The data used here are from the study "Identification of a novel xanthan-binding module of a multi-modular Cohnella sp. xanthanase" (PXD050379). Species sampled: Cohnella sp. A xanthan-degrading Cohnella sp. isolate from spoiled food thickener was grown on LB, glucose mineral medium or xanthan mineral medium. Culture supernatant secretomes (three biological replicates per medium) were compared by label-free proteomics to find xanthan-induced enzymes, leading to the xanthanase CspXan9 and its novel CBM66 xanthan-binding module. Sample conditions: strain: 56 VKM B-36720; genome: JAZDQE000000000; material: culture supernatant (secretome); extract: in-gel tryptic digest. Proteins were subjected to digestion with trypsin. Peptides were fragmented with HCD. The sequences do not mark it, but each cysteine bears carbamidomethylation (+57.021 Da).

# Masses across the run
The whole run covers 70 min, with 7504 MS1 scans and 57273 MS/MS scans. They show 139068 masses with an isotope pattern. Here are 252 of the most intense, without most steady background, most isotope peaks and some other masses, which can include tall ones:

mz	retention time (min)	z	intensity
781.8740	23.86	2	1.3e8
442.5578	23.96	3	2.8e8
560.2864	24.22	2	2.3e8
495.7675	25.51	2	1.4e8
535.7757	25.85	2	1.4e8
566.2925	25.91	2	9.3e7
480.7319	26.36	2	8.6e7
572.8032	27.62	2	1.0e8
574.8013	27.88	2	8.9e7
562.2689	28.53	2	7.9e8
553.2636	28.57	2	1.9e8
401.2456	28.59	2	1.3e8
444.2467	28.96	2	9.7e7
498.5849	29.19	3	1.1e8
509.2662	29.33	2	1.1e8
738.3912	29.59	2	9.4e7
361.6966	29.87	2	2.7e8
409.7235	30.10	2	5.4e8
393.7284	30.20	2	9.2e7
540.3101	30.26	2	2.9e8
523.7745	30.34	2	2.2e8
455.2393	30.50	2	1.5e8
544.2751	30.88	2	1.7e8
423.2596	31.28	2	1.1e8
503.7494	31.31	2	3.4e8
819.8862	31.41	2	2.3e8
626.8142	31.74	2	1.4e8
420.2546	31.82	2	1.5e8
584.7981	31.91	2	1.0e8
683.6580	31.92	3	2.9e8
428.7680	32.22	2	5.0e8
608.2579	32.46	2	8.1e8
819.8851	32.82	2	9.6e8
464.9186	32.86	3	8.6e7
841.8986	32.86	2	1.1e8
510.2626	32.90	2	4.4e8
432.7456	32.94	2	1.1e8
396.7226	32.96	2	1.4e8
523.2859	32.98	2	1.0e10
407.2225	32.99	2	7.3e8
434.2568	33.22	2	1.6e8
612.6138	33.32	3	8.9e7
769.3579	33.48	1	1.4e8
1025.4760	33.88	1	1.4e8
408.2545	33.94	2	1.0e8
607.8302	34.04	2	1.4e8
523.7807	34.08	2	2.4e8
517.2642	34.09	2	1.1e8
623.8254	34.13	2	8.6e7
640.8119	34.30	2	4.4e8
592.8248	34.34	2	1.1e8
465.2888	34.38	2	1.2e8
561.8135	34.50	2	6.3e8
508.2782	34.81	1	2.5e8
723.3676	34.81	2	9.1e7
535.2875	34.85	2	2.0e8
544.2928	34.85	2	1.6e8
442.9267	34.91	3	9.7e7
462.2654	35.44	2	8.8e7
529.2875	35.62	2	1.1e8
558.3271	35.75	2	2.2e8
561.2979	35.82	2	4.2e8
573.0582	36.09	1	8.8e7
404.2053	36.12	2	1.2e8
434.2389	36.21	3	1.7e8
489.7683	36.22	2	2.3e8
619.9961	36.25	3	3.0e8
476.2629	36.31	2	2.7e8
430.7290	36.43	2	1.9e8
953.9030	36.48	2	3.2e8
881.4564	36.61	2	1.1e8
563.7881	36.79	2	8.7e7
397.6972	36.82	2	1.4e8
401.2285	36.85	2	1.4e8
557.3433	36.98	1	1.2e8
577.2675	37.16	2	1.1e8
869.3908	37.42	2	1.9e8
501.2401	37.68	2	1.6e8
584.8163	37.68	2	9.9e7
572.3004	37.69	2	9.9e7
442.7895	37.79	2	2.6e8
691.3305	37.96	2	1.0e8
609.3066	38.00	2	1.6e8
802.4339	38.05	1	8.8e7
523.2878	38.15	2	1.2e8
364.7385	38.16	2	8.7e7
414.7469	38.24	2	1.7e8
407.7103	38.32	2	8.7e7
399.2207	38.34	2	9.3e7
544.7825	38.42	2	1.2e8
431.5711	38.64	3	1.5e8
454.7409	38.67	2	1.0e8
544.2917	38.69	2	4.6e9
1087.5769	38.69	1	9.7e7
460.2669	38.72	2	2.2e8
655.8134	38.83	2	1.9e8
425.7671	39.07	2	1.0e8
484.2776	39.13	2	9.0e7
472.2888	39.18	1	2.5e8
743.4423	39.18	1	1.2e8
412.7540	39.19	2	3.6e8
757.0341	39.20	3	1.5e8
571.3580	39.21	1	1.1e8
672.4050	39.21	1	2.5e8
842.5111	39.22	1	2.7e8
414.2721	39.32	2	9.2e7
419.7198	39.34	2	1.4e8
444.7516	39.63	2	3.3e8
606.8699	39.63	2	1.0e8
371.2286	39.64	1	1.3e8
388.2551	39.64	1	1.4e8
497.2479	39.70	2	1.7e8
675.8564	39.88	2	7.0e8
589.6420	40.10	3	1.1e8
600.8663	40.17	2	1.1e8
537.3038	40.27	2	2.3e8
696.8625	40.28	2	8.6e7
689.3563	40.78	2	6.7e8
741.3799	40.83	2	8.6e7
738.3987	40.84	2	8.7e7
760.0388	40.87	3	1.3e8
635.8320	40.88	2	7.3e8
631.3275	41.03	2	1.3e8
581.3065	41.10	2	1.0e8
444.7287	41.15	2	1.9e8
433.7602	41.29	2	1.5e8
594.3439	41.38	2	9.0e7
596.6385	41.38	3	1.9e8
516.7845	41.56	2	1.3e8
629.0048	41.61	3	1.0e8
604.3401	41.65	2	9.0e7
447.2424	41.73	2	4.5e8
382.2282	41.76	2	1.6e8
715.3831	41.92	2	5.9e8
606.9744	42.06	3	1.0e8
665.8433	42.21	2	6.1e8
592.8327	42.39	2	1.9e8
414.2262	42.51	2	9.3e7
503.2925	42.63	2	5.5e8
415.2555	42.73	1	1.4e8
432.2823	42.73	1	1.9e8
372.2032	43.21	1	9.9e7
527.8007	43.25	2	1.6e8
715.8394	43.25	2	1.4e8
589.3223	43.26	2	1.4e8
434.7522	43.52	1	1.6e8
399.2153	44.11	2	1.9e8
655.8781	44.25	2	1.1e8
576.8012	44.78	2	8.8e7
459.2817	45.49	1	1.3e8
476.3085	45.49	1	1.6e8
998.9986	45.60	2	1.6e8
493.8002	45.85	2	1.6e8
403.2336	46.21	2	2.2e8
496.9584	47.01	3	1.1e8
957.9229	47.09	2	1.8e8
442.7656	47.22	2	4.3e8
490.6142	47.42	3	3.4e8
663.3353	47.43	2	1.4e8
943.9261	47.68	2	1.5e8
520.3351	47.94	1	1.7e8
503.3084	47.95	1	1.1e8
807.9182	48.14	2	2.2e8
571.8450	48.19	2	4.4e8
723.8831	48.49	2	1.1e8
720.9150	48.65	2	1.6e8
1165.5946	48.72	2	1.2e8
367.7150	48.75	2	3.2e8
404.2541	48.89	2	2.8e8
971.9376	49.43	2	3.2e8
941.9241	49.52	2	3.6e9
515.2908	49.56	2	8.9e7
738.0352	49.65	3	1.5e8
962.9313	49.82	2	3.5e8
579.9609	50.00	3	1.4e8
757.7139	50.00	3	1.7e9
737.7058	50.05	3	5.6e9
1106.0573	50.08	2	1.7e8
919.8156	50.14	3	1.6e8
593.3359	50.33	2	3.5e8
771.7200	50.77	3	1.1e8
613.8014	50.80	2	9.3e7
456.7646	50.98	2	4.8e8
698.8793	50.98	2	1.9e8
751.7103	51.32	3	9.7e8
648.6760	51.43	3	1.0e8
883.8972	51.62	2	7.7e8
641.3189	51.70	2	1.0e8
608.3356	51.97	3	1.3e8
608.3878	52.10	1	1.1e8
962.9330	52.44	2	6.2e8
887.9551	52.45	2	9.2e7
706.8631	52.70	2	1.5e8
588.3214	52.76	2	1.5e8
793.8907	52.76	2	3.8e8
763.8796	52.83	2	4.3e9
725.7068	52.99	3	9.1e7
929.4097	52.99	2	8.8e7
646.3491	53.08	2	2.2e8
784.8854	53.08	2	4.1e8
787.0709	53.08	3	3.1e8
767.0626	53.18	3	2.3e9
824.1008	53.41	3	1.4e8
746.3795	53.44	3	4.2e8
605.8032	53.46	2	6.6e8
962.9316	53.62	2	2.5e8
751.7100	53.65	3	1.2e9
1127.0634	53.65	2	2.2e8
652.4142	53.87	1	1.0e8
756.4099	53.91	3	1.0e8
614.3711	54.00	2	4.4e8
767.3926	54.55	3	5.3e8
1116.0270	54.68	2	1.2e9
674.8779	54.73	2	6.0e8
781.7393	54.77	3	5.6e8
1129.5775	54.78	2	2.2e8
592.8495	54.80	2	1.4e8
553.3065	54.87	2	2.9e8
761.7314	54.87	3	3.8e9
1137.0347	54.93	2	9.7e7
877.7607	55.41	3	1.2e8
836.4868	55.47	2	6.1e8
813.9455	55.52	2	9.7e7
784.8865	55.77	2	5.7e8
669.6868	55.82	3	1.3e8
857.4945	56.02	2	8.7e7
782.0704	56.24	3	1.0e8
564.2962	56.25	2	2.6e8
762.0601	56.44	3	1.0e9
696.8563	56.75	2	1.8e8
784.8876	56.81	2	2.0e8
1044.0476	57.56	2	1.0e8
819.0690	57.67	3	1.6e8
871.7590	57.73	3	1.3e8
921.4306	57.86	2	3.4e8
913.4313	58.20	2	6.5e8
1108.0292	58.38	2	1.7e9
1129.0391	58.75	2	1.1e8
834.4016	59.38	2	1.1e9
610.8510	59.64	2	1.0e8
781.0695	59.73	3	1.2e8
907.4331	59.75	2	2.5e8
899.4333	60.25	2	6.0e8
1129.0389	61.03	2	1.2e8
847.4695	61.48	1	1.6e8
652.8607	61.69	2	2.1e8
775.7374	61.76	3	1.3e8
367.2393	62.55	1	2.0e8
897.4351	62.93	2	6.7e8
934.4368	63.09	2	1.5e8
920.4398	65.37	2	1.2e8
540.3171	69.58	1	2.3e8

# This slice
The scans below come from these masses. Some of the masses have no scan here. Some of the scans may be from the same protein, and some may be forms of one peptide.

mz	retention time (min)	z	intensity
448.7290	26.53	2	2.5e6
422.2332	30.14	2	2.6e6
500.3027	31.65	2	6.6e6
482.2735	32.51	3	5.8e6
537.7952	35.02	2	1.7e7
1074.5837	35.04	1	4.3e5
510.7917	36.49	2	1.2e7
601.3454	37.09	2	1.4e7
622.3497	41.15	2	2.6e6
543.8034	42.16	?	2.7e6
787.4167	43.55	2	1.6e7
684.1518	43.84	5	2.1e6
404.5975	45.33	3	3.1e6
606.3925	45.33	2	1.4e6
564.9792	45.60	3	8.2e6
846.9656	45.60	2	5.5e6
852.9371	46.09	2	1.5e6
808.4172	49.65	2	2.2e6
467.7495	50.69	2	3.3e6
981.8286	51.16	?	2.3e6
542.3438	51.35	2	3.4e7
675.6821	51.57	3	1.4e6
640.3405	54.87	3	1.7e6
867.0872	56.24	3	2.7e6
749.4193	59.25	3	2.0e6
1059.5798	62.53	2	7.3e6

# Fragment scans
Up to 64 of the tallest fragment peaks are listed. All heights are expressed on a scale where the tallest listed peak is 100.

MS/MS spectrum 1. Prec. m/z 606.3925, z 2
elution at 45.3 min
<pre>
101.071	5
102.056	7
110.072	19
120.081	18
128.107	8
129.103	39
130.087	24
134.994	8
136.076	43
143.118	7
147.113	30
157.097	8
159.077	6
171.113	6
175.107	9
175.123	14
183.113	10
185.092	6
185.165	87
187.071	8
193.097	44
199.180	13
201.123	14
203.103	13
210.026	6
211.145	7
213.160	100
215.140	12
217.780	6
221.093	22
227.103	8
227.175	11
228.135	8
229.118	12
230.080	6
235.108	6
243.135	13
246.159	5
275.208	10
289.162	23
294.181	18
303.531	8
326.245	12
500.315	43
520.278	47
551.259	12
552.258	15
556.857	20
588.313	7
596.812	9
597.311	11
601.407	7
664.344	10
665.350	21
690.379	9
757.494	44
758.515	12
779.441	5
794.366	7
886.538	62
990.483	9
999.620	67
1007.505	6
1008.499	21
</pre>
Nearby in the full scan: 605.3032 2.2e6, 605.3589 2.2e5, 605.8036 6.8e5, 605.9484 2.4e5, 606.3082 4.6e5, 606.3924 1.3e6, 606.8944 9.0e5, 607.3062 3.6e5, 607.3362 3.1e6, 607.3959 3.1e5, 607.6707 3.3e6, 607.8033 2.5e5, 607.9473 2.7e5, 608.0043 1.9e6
Ion assignments: 147.11 is y(1) | 275.21 is y(2) | 601.41 is y(5) | 757.49 is y(7) | 886.54 is y(8) | 999.62 is y(9) | 500.32 is y(9)^2+ | 556.86 is y(10)^2+ | 213.16 is b(2) | 326.25 is b(3) | 129.10 is y(1)-18 | 130.09 is y(1)-17 | 185.17 is a(2) | 157.10 is int. GV | 159.08 is int. EG-28 | 187.07 is int. EG | 199.18 is int. LI-28 | 215.14 is int. IE-28 | 227.18 is int. LI | 228.14 is int. NL | 243.14 is int. IE | 102.06 is immonium E
Best hit: VLIEGVNLVKK, probability 0.99

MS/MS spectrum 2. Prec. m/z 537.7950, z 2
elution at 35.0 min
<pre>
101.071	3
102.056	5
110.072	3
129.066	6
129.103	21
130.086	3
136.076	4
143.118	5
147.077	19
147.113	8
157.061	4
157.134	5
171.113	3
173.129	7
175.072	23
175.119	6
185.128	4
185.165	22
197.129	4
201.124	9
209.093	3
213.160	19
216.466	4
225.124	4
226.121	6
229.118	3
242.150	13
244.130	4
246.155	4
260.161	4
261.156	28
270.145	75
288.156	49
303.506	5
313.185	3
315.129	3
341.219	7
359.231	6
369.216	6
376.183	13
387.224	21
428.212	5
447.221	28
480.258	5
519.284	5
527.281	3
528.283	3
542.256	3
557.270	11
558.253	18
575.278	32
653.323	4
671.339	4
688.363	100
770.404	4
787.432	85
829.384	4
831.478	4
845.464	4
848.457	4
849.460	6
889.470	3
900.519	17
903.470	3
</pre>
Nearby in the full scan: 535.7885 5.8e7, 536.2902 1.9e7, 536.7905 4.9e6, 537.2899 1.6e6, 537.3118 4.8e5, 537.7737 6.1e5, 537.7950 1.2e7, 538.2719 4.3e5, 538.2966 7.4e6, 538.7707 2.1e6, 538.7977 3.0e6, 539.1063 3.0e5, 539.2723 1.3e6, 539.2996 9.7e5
Ion assignments: 147.11 is y(1) | 261.16 is y(2) | 376.18 is y(3) | 447.22 is y(4) | 575.28 is y(5) | 688.36 is y(6) | 787.43 is y(7) | 900.52 is y(8) | 175.07 is b(2) | 288.16 is b(3) | 387.22 is b(4) | 129.10 is y(1)-18 | 130.09 is y(1)-17 | 244.13 is y(2)-17 | 557.27 is y(5)-18 | 558.25 is y(5)-17 | 671.34 is y(6)-17 | 770.40 is y(7)-17 | 157.06 is b(2)-18 | 270.15 is b(3)-18 | 369.22 is b(4)-18 | 147.08 is a(2) | 260.16 is a(3) | 359.23 is a(4) | 173.13 is int. SI-28 | 185.17 is int. IV-28 | 201.12 is int. SI | 213.16 is int. IV | 242.15 is int. LQ | 313.19 is int. LQA | 315.13 is int. QAD | 341.22 is int. VLQ | 428.21 is int. LQAD | 101.07 is immonium Q
Best hit: SSIVLQADNK, probability 0.99

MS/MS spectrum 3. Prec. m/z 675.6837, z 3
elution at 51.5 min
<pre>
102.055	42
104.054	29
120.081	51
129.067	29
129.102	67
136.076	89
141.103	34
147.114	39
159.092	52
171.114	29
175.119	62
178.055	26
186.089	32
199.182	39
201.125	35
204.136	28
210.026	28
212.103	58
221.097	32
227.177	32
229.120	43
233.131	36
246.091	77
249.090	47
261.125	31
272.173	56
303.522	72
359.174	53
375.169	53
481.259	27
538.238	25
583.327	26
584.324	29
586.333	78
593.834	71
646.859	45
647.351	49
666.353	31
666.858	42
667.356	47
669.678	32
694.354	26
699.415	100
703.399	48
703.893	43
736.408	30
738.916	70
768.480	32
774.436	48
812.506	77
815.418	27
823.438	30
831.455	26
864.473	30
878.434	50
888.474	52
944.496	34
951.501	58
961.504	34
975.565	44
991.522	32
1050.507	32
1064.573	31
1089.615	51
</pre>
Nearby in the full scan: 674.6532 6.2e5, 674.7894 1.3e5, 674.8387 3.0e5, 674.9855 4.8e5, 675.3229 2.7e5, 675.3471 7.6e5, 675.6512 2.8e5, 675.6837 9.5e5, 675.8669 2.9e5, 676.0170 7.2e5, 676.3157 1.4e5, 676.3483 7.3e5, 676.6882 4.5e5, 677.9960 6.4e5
Ion assignments: 175.12 is y(1) | 736.41 is y(6) | 864.47 is y(7) | 951.50 is y(8) | 1064.57 is y(9) | 646.86 is y(11)^2+ | 703.40 is y(12)^2+ | 738.92 is y(13)^2+ | 774.44 is y(14)^2+ | 831.46 is y(15)^2+ | 888.47 is y(16)^2+ | 249.09 is b(2) | 221.10 is a(2) | 669.68 is precursor-17^3+ | 102.06 is immonium E | 104.05 is immonium M | 120.08 is immonium F
Best hit: M(ox)TNNAAIVELSQTANKFR at M+1, probability 0.99

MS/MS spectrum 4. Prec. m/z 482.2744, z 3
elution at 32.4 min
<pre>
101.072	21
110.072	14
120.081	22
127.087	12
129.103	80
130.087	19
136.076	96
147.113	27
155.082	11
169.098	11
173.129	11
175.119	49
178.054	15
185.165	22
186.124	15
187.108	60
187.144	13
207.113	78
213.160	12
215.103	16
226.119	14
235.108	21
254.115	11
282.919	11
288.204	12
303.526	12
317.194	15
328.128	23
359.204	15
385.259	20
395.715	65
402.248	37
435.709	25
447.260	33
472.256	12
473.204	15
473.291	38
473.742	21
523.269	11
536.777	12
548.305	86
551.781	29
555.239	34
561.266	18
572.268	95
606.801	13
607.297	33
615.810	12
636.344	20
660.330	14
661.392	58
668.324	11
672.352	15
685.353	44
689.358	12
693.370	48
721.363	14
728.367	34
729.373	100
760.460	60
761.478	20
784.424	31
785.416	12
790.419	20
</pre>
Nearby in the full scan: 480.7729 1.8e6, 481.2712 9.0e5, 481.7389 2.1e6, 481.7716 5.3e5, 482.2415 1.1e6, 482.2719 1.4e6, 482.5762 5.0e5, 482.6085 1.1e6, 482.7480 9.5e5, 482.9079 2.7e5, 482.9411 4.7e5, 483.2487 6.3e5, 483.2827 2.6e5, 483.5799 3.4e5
Ion assignments: 147.11 is y(1) | 447.26 is y(4) | 548.31 is y(5) | 661.39 is y(6) | 760.46 is y(7) | 473.20 is b(4) | 572.27 is b(5) | 685.35 is b(6) | 784.42 is b(7) | 129.10 is y(1)-18 | 130.09 is y(1)-17 | 187.11 is y(3)-17^2+ | 226.12 is b(2)-18 | 555.24 is b(5)-17 | 668.32 is b(6)-17
Best hit: KDDNVIVITGKDK, probability 0.99

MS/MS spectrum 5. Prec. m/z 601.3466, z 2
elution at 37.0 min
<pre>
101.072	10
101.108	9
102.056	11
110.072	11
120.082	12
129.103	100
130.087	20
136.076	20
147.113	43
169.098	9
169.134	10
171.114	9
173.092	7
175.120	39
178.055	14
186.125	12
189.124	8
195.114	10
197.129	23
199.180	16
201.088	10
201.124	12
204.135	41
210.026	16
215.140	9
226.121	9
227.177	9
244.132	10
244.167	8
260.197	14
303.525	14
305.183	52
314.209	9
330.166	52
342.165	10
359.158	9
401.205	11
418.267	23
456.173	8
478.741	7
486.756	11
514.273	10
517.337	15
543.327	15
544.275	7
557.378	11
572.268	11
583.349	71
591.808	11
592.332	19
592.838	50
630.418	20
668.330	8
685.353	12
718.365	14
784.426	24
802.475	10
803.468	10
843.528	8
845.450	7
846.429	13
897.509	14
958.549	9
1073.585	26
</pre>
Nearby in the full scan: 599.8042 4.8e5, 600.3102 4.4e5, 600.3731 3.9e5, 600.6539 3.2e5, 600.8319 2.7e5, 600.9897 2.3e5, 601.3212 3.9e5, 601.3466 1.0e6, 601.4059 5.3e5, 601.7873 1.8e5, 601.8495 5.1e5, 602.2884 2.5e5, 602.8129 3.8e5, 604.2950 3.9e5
Against scan 4, the neutral mass is about 243.12 Da lighter. Shared peaks include scan 4's b(5), b(6), b(7) and y(1). Moved by the same mass: scan 4's y(4) to 204.14 (y(2) here), y(5) to 305.18 (y(3) here), y(6) to 418.27 (y(4) here), y(7) to 517.34 (y(5) here).
Ion assignments: 147.11 is y(1) | 204.14 is y(2) | 305.18 is y(3) | 418.27 is y(4) | 517.34 is y(5) | 630.42 is y(6) | 843.53 is y(8) | 958.55 is y(9) | 1073.59 is y(10) | 244.13 is b(2) | 359.16 is b(3) | 572.27 is b(5) | 685.35 is b(6) | 784.43 is b(7) | 897.51 is b(8) | 129.10 is y(1)-18 | 130.09 is y(1)-17 | 186.13 is y(2)-18 | 226.12 is b(2)-18 | 456.17 is b(4)-17 | 668.33 is b(6)-17 | 101.11 is a(1) | 544.28 is a(5) | 592.33 is precursor-18^2+ | 592.84 is precursor-17^2+ | 314.21 is int. VIT
Best hit: KDDNVIVITGK, probability 0.99

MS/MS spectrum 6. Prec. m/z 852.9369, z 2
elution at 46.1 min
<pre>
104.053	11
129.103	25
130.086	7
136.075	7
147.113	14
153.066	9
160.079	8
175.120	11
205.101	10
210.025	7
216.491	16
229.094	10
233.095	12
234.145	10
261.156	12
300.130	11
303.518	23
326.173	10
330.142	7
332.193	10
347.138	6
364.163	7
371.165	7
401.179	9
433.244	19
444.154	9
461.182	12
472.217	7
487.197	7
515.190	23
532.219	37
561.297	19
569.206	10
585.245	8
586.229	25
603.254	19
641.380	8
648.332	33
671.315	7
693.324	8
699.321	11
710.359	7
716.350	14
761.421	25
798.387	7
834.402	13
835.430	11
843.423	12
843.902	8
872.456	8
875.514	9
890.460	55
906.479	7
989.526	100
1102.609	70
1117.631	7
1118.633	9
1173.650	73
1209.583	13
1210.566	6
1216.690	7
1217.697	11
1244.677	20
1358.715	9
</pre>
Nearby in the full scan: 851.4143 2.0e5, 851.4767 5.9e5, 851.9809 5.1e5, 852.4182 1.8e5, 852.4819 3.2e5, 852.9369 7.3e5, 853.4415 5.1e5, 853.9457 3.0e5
Ion assignments: 147.11 is y(1) | 261.16 is y(2) | 332.19 is y(3) | 433.24 is y(4) | 561.30 is y(5) | 648.33 is y(6) | 761.42 is y(7) | 890.46 is y(8) | 989.53 is y(9) | 1102.61 is y(10) | 1173.65 is y(11) | 1244.68 is y(12) | 1358.72 is y(13) | 233.10 is b(2) | 347.14 is b(3) | 461.18 is b(4) | 532.22 is b(5) | 603.25 is b(6) | 129.10 is y(1)-18 | 130.09 is y(1)-17 | 872.46 is y(8)-18 | 444.15 is b(4)-17 | 515.19 is b(5)-17 | 585.25 is b(6)-18 | 586.23 is b(6)-17 | 699.32 is b(7)-17 | 798.39 is b(8)-17 | 205.10 is a(2) | 229.09 is int. NN | 300.13 is int. NNA | 330.14 is int. TNN | 371.17 is int. NNAA | 401.18 is int. TNNA | 104.05 is immonium M
Best hit: MTNNAAIVELSQTANK, probability 0.99

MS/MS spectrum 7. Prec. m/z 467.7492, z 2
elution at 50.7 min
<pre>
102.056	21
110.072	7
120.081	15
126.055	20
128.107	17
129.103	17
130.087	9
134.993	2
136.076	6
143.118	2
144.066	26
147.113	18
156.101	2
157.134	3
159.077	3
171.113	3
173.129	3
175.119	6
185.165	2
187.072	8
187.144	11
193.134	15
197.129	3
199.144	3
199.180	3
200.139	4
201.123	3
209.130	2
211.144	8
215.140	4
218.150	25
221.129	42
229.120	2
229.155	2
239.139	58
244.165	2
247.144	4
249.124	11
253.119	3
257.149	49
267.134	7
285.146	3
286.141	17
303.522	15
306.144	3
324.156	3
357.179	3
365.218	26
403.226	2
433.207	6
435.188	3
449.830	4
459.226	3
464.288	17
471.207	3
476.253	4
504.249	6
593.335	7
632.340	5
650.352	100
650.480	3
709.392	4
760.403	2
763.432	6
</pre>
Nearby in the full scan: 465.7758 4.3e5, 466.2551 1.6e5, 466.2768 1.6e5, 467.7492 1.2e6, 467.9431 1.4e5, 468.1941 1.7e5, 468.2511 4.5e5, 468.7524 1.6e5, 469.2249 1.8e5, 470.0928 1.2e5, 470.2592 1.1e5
Ion assignments: 147.11 is y(1) | 218.15 is y(2) | 365.22 is y(3) | 464.29 is y(4) | 593.34 is y(5) | 650.35 is y(6) | 763.43 is y(7) | 285.15 is b(2) | 471.21 is b(4) | 129.10 is y(1)-18 | 130.09 is y(1)-17 | 200.14 is y(2)-18 | 201.12 is y(2)-17 | 632.34 is y(6)-18 | 267.13 is b(2)-18 | 324.16 is b(3)-18 | 144.07 is a(1) | 257.15 is a(2) | 143.12 is int. LG-28 | 159.08 is int. GE-28 | 171.11 is int. LG | 187.07 is int. GE | 229.12 is int. EV | 247.14 is int. VF | 286.14 is int. GEV | 433.21 is int. GEVF | 102.06 is immonium E | 120.08 is immonium F
Best hit: (ac)-ELGEVFAK, probability 0.85; something unlisted, probability 0.15

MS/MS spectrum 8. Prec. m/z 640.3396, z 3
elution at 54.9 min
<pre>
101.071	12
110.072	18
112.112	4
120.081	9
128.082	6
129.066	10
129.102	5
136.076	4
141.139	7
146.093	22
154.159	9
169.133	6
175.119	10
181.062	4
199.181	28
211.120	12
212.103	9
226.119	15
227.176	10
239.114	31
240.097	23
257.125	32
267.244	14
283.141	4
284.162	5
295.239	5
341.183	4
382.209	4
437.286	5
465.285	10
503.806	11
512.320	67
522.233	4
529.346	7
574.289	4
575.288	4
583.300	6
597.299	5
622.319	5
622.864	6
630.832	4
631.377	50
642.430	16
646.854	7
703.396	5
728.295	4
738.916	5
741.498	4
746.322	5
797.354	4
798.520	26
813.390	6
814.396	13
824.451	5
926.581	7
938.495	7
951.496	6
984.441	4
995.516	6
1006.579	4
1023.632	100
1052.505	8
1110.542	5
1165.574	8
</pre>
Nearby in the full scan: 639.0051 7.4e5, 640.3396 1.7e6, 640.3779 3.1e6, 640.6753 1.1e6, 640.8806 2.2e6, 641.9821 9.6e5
Ion assignments: 175.12 is y(1) | 951.50 is y(8) | 646.85 is y(11)^2+ | 703.40 is y(12)^2+ | 738.92 is y(13)^2+ | 240.10 is b(2)-18 | 101.07 is immonium Q | 120.08 is immonium F
Best hit: (ac)-TNNAAIVELSQTANKFR, probability 0.90

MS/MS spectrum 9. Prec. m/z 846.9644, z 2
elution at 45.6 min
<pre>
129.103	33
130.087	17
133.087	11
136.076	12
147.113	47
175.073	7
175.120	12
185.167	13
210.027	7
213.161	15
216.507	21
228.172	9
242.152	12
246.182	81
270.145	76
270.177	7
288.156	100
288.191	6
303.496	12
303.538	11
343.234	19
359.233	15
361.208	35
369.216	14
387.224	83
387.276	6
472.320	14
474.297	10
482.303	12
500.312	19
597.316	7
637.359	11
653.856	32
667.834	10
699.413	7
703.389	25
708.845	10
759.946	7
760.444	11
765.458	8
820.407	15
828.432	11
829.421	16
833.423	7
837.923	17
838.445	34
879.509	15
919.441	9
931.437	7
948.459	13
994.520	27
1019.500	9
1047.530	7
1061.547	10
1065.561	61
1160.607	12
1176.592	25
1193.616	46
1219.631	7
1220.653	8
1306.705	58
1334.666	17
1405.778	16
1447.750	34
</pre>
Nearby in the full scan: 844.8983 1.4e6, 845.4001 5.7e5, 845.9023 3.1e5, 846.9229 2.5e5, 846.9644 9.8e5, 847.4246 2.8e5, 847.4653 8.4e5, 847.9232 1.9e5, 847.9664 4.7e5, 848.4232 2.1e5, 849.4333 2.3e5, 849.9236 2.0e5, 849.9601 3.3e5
Relative to scan 2, this peptide measures about 618.34 Da heavier. The peaks in common include that scan's b(2), b(3), b(4) and y(1). Moved by the same mass: that scan's y(2) to 879.51 (y(7) here), y(3) to 994.52 (y(8) here), y(4) to 1065.56 (y(9) here), y(5) to 1193.62 (y(10) here), y(6) to 1306.71 (y(11) here).
Ion assignments: 147.11 is y(1) | 246.18 is y(2) | 361.21 is y(3) | 474.30 is y(4) | 637.36 is y(5) | 765.46 is y(6) | 879.51 is y(7) | 994.52 is y(8) | 1065.56 is y(9) | 1193.62 is y(10) | 597.32 is y(10)^2+ | 1306.71 is y(11) | 653.86 is y(11)^2+ | 1405.78 is y(12) | 703.39 is y(12)^2+ | 175.07 is b(2) | 288.16 is b(3) | 387.22 is b(4) | 500.31 is b(5) | 699.41 is b(7) | 1219.63 is b(11) | 1447.75 is b(13) | 129.10 is y(1)-18 | 130.09 is y(1)-17 | 228.17 is y(2)-18 | 1047.53 is y(9)-18 | 1176.59 is y(10)-17 | 270.15 is b(3)-18 | 369.22 is b(4)-18 | 482.30 is b(5)-18 | 359.23 is a(4) | 838.45 is precursor-17^2+ | 185.17 is int. IV-28 | 213.16 is int. IV | 242.15 is int. LQ | 136.08 is immonium Y
Best hit: SSIVLQADNKYIDVK, probability 0.99

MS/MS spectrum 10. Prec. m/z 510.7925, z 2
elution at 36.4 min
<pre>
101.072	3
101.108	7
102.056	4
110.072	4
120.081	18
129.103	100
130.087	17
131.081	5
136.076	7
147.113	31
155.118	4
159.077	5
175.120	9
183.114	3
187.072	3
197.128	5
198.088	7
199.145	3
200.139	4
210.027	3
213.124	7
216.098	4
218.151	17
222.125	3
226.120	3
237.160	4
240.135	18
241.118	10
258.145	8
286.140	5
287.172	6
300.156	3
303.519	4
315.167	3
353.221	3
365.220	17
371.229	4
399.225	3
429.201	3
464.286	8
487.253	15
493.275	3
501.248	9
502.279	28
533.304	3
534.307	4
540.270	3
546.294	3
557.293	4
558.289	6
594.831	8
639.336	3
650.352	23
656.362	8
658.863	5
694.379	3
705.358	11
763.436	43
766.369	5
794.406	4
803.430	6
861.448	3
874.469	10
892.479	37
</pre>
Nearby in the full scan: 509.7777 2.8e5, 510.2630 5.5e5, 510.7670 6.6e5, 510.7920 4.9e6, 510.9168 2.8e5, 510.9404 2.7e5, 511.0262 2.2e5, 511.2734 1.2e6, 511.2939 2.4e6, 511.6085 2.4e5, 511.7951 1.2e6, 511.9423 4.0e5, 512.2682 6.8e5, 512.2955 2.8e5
Compared with scan 7, this peptide measures about 86.09 Da heavier. Recurring here: that scan's y(1), y(2), y(3), y(4), y(6) and y(7). Moved by the same mass: scan 7's b(2) to 371.23 (b(3) here), b(4) to 557.29 (b(5) here).
Ion assignments: 147.11 is y(1) | 218.15 is y(2) | 365.22 is y(3) | 464.29 is y(4) | 650.35 is y(6) | 763.44 is y(7) | 892.48 is y(8) | 258.15 is b(2) | 371.23 is b(3) | 557.29 is b(5) | 656.36 is b(6) | 803.43 is b(7) | 874.47 is b(8) | 129.10 is y(1)-18 | 130.09 is y(1)-17 | 200.14 is y(2)-18 | 240.14 is b(2)-18 | 241.12 is b(2)-17 | 353.22 is b(3)-18 | 540.27 is b(5)-17 | 639.34 is b(6)-17 | 101.11 is a(1) | 502.28 is precursor-17^2+ | 159.08 is int. GE-28 | 187.07 is int. GE | 286.14 is int. GEV | 300.16 is int. ELG | 399.23 is int. LGEV | 429.20 is int. ELGE | 102.06 is immonium E | 120.08 is immonium F
Best hit: KELGEVFAK, probability 0.99

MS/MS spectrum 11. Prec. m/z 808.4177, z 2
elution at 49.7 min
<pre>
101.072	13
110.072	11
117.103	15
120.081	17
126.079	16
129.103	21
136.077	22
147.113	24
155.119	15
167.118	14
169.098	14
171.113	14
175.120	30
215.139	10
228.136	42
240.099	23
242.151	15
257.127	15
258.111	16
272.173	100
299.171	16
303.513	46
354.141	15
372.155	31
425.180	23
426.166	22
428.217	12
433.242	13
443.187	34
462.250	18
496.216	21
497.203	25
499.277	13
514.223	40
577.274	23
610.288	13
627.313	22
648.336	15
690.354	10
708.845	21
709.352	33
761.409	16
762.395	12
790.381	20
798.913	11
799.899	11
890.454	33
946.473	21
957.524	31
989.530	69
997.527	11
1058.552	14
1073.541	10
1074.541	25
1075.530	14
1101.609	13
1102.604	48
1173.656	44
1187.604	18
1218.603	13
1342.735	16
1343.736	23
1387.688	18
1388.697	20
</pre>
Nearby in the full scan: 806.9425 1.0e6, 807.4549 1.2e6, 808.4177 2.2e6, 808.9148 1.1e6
Relative to scan 6, the neutral mass is about 89.04 Da lighter. The peaks in common include that scan's y(1), y(4), y(6), y(7), y(8), y(9), y(10) and y(11). Moved by the same mass: that scan's b(5) to 443.19 (b(4) here), b(6) to 514.22 (b(5) here).
Ion assignments: 147.11 is y(1) | 433.24 is y(4) | 648.34 is y(6) | 761.41 is y(7) | 890.45 is y(8) | 989.53 is y(9) | 1102.60 is y(10) | 1173.66 is y(11) | 258.11 is b(2) | 372.16 is b(3) | 443.19 is b(4) | 514.22 is b(5) | 627.31 is b(6) | 129.10 is y(1)-18 | 240.10 is b(2)-18 | 354.14 is b(3)-18 | 425.18 is b(4)-18 | 426.17 is b(4)-17 | 496.22 is b(5)-18 | 497.20 is b(5)-17 | 610.29 is b(6)-17 | 709.35 is b(7)-17 | 799.90 is precursor-17^2+ | 257.13 is int. NAA | 101.07 is immonium Q
Best hit: (ac)-TNNAAIVELSQTANK, probability 0.99

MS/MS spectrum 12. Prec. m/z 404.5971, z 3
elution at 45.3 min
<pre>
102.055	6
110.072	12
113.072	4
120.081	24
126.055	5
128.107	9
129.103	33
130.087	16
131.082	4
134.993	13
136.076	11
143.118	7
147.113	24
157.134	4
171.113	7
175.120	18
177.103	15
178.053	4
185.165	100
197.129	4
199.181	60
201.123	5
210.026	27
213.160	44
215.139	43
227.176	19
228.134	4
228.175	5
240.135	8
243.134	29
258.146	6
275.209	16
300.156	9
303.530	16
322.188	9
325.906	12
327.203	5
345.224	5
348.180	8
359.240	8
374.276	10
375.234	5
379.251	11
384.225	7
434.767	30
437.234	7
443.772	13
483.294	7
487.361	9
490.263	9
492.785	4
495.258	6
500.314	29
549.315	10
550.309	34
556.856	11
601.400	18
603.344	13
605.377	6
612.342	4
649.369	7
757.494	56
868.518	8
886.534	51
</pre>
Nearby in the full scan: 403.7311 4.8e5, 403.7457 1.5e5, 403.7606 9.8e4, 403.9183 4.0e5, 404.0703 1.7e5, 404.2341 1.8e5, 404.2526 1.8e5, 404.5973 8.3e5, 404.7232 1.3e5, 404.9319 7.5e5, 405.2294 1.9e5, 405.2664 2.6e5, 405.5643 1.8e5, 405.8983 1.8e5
Same neutral mass as scan 1, at another charge and at about the same time. Recurring here: scan 1's b(2), y(1), y(2), y(5), y(7), y(8), y(9)^2+ and y(10)^2+.
Ion assignments: 147.11 is y(1) | 275.21 is y(2) | 374.28 is y(3) | 487.36 is y(4) | 601.40 is y(5) | 757.49 is y(7) | 379.25 is y(7)^2+ | 886.53 is y(8) | 443.77 is y(8)^2+ | 500.31 is y(9)^2+ | 556.86 is y(10)^2+ | 213.16 is b(2) | 129.10 is y(1)-18 | 130.09 is y(1)-17 | 868.52 is y(8)-18 | 434.77 is y(8)-18^2+ | 185.17 is a(2) | 199.18 is int. LI-28 | 215.14 is int. IE-28 | 227.18 is int. LI | 228.13 is int. NL | 243.13 is int. IE | 300.16 is int. IEG | 327.20 is int. VNL | 384.23 is int. GVNL | 102.06 is immonium E
Best hit: VLIEGVNLVKK, probability 0.99

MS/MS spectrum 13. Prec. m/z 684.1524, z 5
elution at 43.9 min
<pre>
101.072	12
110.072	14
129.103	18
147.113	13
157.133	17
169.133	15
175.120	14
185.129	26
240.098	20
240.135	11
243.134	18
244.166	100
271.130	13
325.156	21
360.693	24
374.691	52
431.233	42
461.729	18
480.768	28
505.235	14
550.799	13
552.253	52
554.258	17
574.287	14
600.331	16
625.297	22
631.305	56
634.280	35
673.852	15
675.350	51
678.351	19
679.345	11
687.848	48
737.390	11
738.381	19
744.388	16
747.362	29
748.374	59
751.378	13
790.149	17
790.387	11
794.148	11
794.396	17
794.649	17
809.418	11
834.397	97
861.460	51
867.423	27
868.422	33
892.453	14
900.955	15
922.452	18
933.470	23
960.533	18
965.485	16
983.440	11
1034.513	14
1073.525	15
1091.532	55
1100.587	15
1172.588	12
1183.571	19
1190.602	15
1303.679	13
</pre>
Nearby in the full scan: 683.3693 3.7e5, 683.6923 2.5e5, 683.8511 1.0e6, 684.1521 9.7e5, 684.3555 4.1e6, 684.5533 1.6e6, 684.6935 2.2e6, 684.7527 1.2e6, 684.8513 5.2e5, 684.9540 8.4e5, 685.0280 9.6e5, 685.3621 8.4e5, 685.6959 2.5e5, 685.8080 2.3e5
Ion assignments: 147.11 is y(1) | 244.17 is y(2) | 900.96 is y(16)^2+ | 965.49 is y(17)^2+ | 738.38 is y(20)^3+ | 922.45 is b(8) | 461.73 is b(8)^2+ | 574.29 is b(10)^2+ | 631.31 is b(12)^2+ | 687.85 is b(13)^2+ | 744.39 is b(14)^2+ | 129.10 is y(1)-18 | 892.45 is y(16)-17^2+ | 1190.60 is y(22)-18^2+ | 790.39 is b(7)-18 | 625.30 is int. PSQTNP | 101.07 is immonium Q | 110.07 is immonium H
Best hit: HTRPSQTNPQGGIIEQEAPIHVSNVMHVDPK, probability 0.90

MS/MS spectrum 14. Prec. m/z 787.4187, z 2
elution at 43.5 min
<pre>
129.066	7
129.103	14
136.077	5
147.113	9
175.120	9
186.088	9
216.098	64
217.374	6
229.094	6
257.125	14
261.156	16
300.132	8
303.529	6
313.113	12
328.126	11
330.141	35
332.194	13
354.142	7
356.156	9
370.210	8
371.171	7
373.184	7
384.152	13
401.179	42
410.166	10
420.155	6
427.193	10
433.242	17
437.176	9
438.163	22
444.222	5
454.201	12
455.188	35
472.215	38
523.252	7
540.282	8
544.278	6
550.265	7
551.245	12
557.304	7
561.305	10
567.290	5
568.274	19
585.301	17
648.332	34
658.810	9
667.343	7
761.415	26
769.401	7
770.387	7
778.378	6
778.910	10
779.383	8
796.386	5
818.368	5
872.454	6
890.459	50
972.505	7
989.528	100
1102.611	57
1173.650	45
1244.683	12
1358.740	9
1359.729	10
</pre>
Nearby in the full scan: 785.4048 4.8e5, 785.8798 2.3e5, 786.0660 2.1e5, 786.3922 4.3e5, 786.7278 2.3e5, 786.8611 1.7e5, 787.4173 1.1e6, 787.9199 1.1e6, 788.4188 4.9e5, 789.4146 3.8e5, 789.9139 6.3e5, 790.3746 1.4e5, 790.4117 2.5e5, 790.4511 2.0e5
Against scan 11, the neutral mass is about 42.00 Da lighter. The peaks in common include scan 11's y(1), y(4), y(6), y(7), y(8), y(9), y(10) and y(11). Moved by the same mass: that scan's b(4) to 401.18, b(5) to 472.22, b(6) to 585.30.
Ion assignments: 147.11 is y(1) | 261.16 is y(2) | 332.19 is y(3) | 433.24 is y(4) | 561.31 is y(5) | 648.33 is y(6) | 761.42 is y(7) | 890.46 is y(8) | 989.53 is y(9) | 1102.61 is y(10) | 1173.65 is y(11) | 1244.68 is y(12) | 1358.74 is y(13) | 216.10 is b(2) | 330.14 is b(3) | 401.18 is b(4) | 472.22 is b(5) | 585.30 is b(6) | 129.10 is y(1)-18 | 544.28 is y(5)-17 | 872.45 is y(8)-18 | 972.51 is y(9)-17 | 313.11 is b(3)-17 | 384.15 is b(4)-17 | 454.20 is b(5)-18 | 455.19 is b(5)-17 | 567.29 is b(6)-18 | 568.27 is b(6)-17 | 667.34 is b(7)-17 | 796.39 is b(8)-17 | 373.18 is a(4) | 444.22 is a(5) | 557.30 is a(6) | 186.09 is int. NA | 229.09 is int. NN | 257.13 is int. NAA | 300.13 is int. NNA | 370.21 is int. NAAI | 371.17 is int. NNAA
Best hit: TNNAAIVELSQTANK, probability 0.98

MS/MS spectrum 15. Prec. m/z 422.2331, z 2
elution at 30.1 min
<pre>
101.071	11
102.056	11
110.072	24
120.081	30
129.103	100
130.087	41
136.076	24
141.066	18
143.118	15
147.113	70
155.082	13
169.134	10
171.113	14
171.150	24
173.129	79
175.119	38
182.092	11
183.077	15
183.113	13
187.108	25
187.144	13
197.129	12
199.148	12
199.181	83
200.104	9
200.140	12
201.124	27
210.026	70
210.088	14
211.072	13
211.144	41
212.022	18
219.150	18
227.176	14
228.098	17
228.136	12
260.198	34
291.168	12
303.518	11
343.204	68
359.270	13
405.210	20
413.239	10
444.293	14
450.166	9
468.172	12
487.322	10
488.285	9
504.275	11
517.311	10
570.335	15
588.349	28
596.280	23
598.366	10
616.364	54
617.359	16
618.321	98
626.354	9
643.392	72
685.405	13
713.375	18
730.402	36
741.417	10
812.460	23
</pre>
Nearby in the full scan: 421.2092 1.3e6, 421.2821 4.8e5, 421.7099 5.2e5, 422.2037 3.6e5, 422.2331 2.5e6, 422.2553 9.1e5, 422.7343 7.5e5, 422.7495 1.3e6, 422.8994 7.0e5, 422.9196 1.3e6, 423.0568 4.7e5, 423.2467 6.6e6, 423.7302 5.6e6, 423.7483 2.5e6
Ion assignments: 147.11 is y(1) | 260.20 is y(2) | 359.27 is y(3) | 487.32 is y(4) | 616.36 is y(5) | 730.40 is y(6) | 228.10 is b(2) | 129.10 is y(1)-18 | 130.09 is y(1)-17 | 598.37 is y(5)-18 | 713.38 is y(6)-17 | 210.09 is b(2)-18 | 211.07 is b(2)-17 | 468.17 is b(4)-17 | 200.10 is a(2) | 101.07 is immonium Q | 102.06 is immonium E
Best hit: (ac)-ANEQVLK, probability 0.60; something unlisted, probability 0.40

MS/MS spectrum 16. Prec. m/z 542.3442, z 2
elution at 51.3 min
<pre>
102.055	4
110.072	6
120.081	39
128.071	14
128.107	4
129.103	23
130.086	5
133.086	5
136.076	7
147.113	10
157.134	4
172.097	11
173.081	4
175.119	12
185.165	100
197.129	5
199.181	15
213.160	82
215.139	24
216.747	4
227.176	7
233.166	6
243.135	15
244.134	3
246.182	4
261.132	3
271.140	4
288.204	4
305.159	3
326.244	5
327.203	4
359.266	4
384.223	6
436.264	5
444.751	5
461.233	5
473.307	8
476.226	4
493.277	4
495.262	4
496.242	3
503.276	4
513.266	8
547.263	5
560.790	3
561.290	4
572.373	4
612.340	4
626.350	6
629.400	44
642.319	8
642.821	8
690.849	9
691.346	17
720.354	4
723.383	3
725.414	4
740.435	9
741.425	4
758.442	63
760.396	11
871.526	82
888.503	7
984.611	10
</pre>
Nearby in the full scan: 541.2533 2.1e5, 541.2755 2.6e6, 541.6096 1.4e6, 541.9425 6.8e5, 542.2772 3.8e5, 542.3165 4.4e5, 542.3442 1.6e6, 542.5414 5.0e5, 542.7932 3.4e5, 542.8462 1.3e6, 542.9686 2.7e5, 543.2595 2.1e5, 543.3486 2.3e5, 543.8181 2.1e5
Against scan 12, this peptide measures about 128.10 Da lighter. The peaks in common include scan 12's b(2) and y(1). Moved by the same mass: scan 12's y(3) to 246.18 (y(2) here), y(4) to 359.27 (y(3) here), y(5) to 473.31 (y(4) here), y(7) to 629.40 (y(6) here), y(8) to 758.44 (y(7) here).
Ion assignments: 147.11 is y(1) | 246.18 is y(2) | 359.27 is y(3) | 473.31 is y(4) | 572.37 is y(5) | 629.40 is y(6) | 758.44 is y(7) | 871.53 is y(8) | 436.26 is y(8)^2+ | 984.61 is y(9) | 213.16 is b(2) | 326.24 is b(3) | 725.41 is b(7) | 129.10 is y(1)-18 | 130.09 is y(1)-17 | 740.44 is y(7)-18 | 185.17 is a(2) | 199.18 is int. LI-28 | 215.14 is int. IE-28 | 227.18 is int. LI | 243.14 is int. IE | 271.14 is int. GVN | 327.20 is int. VNL | 384.22 is int. GVNL | 102.06 is immonium E
Best hit: VLIEGVNLVK, probability 0.99

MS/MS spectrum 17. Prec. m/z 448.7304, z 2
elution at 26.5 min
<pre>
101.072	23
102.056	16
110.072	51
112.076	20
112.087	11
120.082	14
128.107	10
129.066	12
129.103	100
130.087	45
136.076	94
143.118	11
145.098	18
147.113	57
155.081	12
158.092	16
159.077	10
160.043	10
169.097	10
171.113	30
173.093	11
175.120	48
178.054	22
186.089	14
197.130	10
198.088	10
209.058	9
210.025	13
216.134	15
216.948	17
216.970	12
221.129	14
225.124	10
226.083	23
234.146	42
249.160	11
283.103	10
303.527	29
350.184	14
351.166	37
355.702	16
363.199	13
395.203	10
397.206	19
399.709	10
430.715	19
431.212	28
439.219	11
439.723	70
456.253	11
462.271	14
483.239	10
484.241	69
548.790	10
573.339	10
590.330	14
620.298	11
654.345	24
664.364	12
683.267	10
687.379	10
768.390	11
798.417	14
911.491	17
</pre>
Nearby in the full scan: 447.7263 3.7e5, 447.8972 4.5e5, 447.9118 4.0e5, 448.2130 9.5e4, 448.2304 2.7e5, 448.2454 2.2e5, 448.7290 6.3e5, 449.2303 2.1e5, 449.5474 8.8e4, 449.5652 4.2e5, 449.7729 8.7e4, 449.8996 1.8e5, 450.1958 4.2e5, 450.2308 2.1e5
Ion assignments: 147.11 is y(1) | 234.15 is y(2) | 397.21 is y(3) | 484.24 is y(4) | 654.35 is y(6) | 768.39 is y(7) | 129.10 is y(1)-18 | 130.09 is y(1)-17 | 216.13 is y(2)-18 | 226.08 is b(2)-17 | 283.10 is b(3)-17 | 395.20 is b(4)-18 | 101.07 is a(1) | 439.72 is precursor-18^2+ | 136.08 is immonium Y
Best hit: QNGLSYSK, probability 0.99

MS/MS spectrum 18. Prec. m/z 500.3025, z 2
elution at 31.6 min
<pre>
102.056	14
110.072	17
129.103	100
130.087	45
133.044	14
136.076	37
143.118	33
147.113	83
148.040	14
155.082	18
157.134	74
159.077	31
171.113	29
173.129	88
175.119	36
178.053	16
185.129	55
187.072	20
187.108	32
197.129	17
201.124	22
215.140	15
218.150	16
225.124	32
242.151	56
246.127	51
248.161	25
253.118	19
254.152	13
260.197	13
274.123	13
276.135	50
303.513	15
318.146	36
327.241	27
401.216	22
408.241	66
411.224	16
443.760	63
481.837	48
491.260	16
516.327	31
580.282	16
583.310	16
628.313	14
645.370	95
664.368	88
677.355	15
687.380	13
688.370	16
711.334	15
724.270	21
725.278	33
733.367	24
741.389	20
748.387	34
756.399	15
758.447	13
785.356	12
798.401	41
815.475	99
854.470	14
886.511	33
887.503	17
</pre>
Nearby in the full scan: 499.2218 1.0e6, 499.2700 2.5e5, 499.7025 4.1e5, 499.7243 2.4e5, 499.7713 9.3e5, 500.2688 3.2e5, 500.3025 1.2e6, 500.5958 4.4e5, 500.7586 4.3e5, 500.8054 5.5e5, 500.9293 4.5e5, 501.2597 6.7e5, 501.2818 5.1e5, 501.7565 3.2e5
Ion assignments: 147.11 is y(1) | 516.33 is y(4) | 645.37 is y(5) | 758.45 is y(6) | 815.48 is y(7) | 408.24 is y(7)^2+ | 886.51 is y(8) | 443.76 is y(8)^2+ | 185.13 is b(2) | 242.15 is b(3) | 129.10 is y(1)-18 | 130.09 is y(1)-17 | 157.13 is a(2) | 102.06 is immonium E
Best hit: LAGIEVNRK, probability 0.99

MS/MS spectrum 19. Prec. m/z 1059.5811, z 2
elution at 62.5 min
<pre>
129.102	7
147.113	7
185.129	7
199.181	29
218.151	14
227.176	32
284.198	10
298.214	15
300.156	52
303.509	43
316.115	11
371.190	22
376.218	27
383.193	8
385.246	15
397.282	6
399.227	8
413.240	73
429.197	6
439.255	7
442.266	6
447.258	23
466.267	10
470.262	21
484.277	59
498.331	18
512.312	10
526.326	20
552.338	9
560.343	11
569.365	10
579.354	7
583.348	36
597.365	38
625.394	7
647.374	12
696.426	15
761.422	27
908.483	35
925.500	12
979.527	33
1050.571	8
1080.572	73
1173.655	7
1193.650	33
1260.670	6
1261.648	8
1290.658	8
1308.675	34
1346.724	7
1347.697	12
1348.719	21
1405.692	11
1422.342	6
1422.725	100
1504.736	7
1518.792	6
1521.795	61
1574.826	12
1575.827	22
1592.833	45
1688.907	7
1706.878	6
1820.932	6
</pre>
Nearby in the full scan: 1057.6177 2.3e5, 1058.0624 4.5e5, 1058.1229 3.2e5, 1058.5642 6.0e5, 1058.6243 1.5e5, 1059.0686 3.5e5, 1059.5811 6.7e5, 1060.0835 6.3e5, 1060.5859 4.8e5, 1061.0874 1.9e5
Ion assignments: 147.11 is y(1) | 218.15 is y(2) | 376.22 is y(4) | 447.26 is y(5) | 560.34 is y(6) | 647.37 is y(7) | 761.42 is y(8) | 908.48 is y(9) | 979.53 is y(10) | 1080.57 is y(11) | 1193.65 is y(12) | 1308.68 is y(13) | 1422.73 is y(14) | 1521.80 is y(15) | 1592.83 is y(16) | 1820.93 is y(18) | 227.18 is b(2) | 298.21 is b(3) | 413.24 is b(4) | 526.33 is b(5) | 597.37 is b(6) | 696.43 is b(7) | 925.50 is b(9) | 129.10 is y(1)-18 | 1290.66 is y(13)-18 | 1405.69 is y(14)-17 | 1574.83 is y(16)-18 | 1688.91 is y(17)-17 | 579.35 is b(6)-18 | 199.18 is a(2) | 385.25 is a(4) | 498.33 is a(5) | 569.37 is a(6) | 1050.57 is precursor-18^2+ | 185.13 is int. LA | 284.20 is int. LAV | 300.16 is int. LAD | 399.23 is int. DLAV
Best hit: ILADLAVNDITAFNSLAGTAK, probability 0.99

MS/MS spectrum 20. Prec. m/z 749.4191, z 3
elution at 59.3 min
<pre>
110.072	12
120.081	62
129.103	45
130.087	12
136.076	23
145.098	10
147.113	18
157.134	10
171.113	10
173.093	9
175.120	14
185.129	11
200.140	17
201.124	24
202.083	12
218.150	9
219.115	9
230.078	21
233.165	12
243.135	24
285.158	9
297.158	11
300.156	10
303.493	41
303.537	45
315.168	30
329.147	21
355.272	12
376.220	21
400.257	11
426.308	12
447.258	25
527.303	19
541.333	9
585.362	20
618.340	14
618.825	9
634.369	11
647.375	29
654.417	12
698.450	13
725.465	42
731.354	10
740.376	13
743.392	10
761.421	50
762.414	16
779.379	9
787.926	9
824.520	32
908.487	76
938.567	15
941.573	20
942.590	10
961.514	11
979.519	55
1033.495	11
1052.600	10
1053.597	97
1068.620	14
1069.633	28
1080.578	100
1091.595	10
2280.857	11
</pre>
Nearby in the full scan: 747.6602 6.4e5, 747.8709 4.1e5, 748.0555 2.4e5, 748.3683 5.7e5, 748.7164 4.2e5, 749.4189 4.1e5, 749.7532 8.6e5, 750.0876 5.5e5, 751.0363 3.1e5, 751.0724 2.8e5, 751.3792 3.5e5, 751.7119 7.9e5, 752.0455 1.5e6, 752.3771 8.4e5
Relative to scan 19, the neutral mass is about 128.09 Da heavier. Shared peaks include scan 19's y(2), y(4), y(5), y(7), y(8), y(9), y(10) and y(11). Moved by the same mass: scan 19's b(2) to 355.27 (b(3) here), b(3) to 426.31 (b(4) here), b(4) to 541.33 (b(5) here), b(5) to 654.42 (b(6) here), b(6) to 725.47 (b(7) here).
Ion assignments: 147.11 is y(1) | 218.15 is y(2) | 376.22 is y(4) | 447.26 is y(5) | 647.38 is y(7) | 761.42 is y(8) | 908.49 is y(9) | 979.52 is y(10) | 1080.58 is y(11) | 355.27 is b(3) | 426.31 is b(4) | 541.33 is b(5) | 654.42 is b(6) | 725.47 is b(7) | 824.52 is b(8) | 938.57 is b(9) | 1053.60 is b(10) | 527.30 is b(10)^2+ | 634.37 is b(12)^2+ | 129.10 is y(1)-18 | 130.09 is y(1)-17 | 200.14 is y(2)-18 | 201.12 is y(2)-17 | 961.51 is y(10)-18 | 787.93 is y(16)-18^2+ | 145.10 is int. TA-28 | 157.13 is int. LA-28 | 171.11 is int. AV | 173.09 is int. TA | 185.13 is int. LA | 202.08 is int. NS | 219.12 is int. AF | 230.08 is int. ND | 285.16 is int. AVN | 297.16 is int. NSL-18 | 300.16 is int. LAD | 315.17 is int. NSL | 329.15 is int. VND | 120.08 is immonium F
Best hit: KILADLAVNDITAFNSLAGTAK, probability 0.99

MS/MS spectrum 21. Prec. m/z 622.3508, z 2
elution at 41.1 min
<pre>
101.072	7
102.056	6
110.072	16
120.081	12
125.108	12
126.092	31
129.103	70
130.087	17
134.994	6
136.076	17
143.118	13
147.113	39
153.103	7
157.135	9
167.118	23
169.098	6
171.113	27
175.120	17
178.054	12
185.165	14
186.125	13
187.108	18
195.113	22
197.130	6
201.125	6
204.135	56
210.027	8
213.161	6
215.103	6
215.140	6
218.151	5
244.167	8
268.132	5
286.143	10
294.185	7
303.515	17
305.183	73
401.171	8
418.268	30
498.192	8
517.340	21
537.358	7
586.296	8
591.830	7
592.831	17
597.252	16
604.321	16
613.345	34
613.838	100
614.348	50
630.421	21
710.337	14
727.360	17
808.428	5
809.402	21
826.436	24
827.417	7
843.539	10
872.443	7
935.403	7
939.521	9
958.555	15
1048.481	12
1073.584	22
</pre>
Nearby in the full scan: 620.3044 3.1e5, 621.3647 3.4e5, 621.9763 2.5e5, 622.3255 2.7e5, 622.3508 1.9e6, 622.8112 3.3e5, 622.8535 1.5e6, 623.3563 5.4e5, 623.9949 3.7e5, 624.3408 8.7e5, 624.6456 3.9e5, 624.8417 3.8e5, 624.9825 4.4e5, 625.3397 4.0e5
Compared with scan 5, the neutral mass is about 42.01 Da heavier. Recurring here: scan 5's y(2), y(3), y(4), y(5), y(6), y(8), y(9) and y(10). Shifted by that mass: that scan's b(2) to 286.14, b(3) to 401.17, b(6) to 727.36, b(7) to 826.44, b(8) to 939.52.
Ion assignments: 147.11 is y(1) | 204.14 is y(2) | 305.18 is y(3) | 418.27 is y(4) | 517.34 is y(5) | 630.42 is y(6) | 843.54 is y(8) | 958.56 is y(9) | 1073.58 is y(10) | 171.11 is b(1) | 286.14 is b(2) | 401.17 is b(3) | 727.36 is b(6) | 826.44 is b(7) | 939.52 is b(8) | 129.10 is y(1)-18 | 130.09 is y(1)-17 | 186.13 is y(2)-18 | 187.11 is y(2)-17 | 268.13 is b(2)-18 | 498.19 is b(4)-17 | 597.25 is b(5)-17 | 710.34 is b(6)-17 | 808.43 is b(7)-18 | 809.40 is b(7)-17 | 143.12 is a(1) | 613.35 is precursor-18^2+ | 613.84 is precursor-17^2+ | 185.17 is int. VI-28 | 197.13 is int. IT-18 | 213.16 is int. VI | 215.14 is int. IT
Best hit: (ac)-KDDNVIVITGK, probability 0.90

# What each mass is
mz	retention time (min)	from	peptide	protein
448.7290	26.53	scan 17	QNGLSYSK	rplT
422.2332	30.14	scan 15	(ac)-ANEQVLK (uncertain)	rplT, if the peptide is right
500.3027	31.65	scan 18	LAGIEVNRK	rplT
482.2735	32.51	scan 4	KDDNVIVITGKDK	rplX
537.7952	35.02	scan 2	SSIVLQADNK	HPr family phosphocarrier protein (A0ABT6TI19)
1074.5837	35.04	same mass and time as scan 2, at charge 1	SSIVLQADNK	HPr family phosphocarrier protein (A0ABT6TI19)
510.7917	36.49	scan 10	KELGEVFAK	HPr family phosphocarrier protein (A0ABT6TI19)
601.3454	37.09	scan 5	KDDNVIVITGK	rplX
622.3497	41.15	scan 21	(ac)-KDDNVIVITGK	rplX
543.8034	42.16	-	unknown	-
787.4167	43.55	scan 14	TNNAAIVELSQTANK	HPr family phosphocarrier protein (A0ABT6TI19)
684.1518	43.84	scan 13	HTRPSQTNPQGGIIEQEAPIHVSNVMHVDPK	rplX
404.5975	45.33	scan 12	VLIEGVNLVKK	rplX
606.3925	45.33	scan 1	VLIEGVNLVKK	rplX
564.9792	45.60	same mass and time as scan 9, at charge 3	SSIVLQADNKYIDVK	HPr family phosphocarrier protein (A0ABT6TI19)
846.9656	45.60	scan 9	SSIVLQADNKYIDVK	HPr family phosphocarrier protein (A0ABT6TI19)
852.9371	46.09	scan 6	MTNNAAIVELSQTANK	HPr family phosphocarrier protein (A0ABT6TI19)
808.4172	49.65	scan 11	(ac)-TNNAAIVELSQTANK	HPr family phosphocarrier protein (A0ABT6TI19)
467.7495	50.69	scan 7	(ac)-ELGEVFAK	HPr family phosphocarrier protein (A0ABT6TI19)
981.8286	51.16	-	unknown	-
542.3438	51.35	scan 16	VLIEGVNLVK	rplX
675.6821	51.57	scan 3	M(ox)TNNAAIVELSQTANKFR at M+1	HPr family phosphocarrier protein (A0ABT6TI19)
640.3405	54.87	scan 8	(ac)-TNNAAIVELSQTANKFR	HPr family phosphocarrier protein (A0ABT6TI19)
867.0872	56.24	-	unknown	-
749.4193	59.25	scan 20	KILADLAVNDITAFNSLAGTAK	rplT
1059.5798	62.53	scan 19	ILADLAVNDITAFNSLAGTAK	rplT

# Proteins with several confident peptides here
- Scans 1, 4, 5, 12, 13, 16 and 21: 5 peptides of Large ribosomal subunit protein uL24 (rplX, A0ABT6T993, Cohnella hashimotonis). These scans cover residues 19-31 and 47-88 of its 117 residues.
- Scans 2, 3, 6, 7, 8, 9, 10, 11 and 14: 8 peptides of HPr family phosphocarrier protein (KB449_15890, A0ABT6TI19, Cohnella hashimotonis). These scans cover residues 1-33 and 62-70 of its 79 residues.
- Scans 17, 18, 19 and 20: 4 peptides of Large ribosomal subunit protein bL20 (rplT, A0ABT6TK18, Cohnella hashimotonis). These scans cover residues 71-78 and 85-114 of its 119 residues. Scan 15 may belong here too.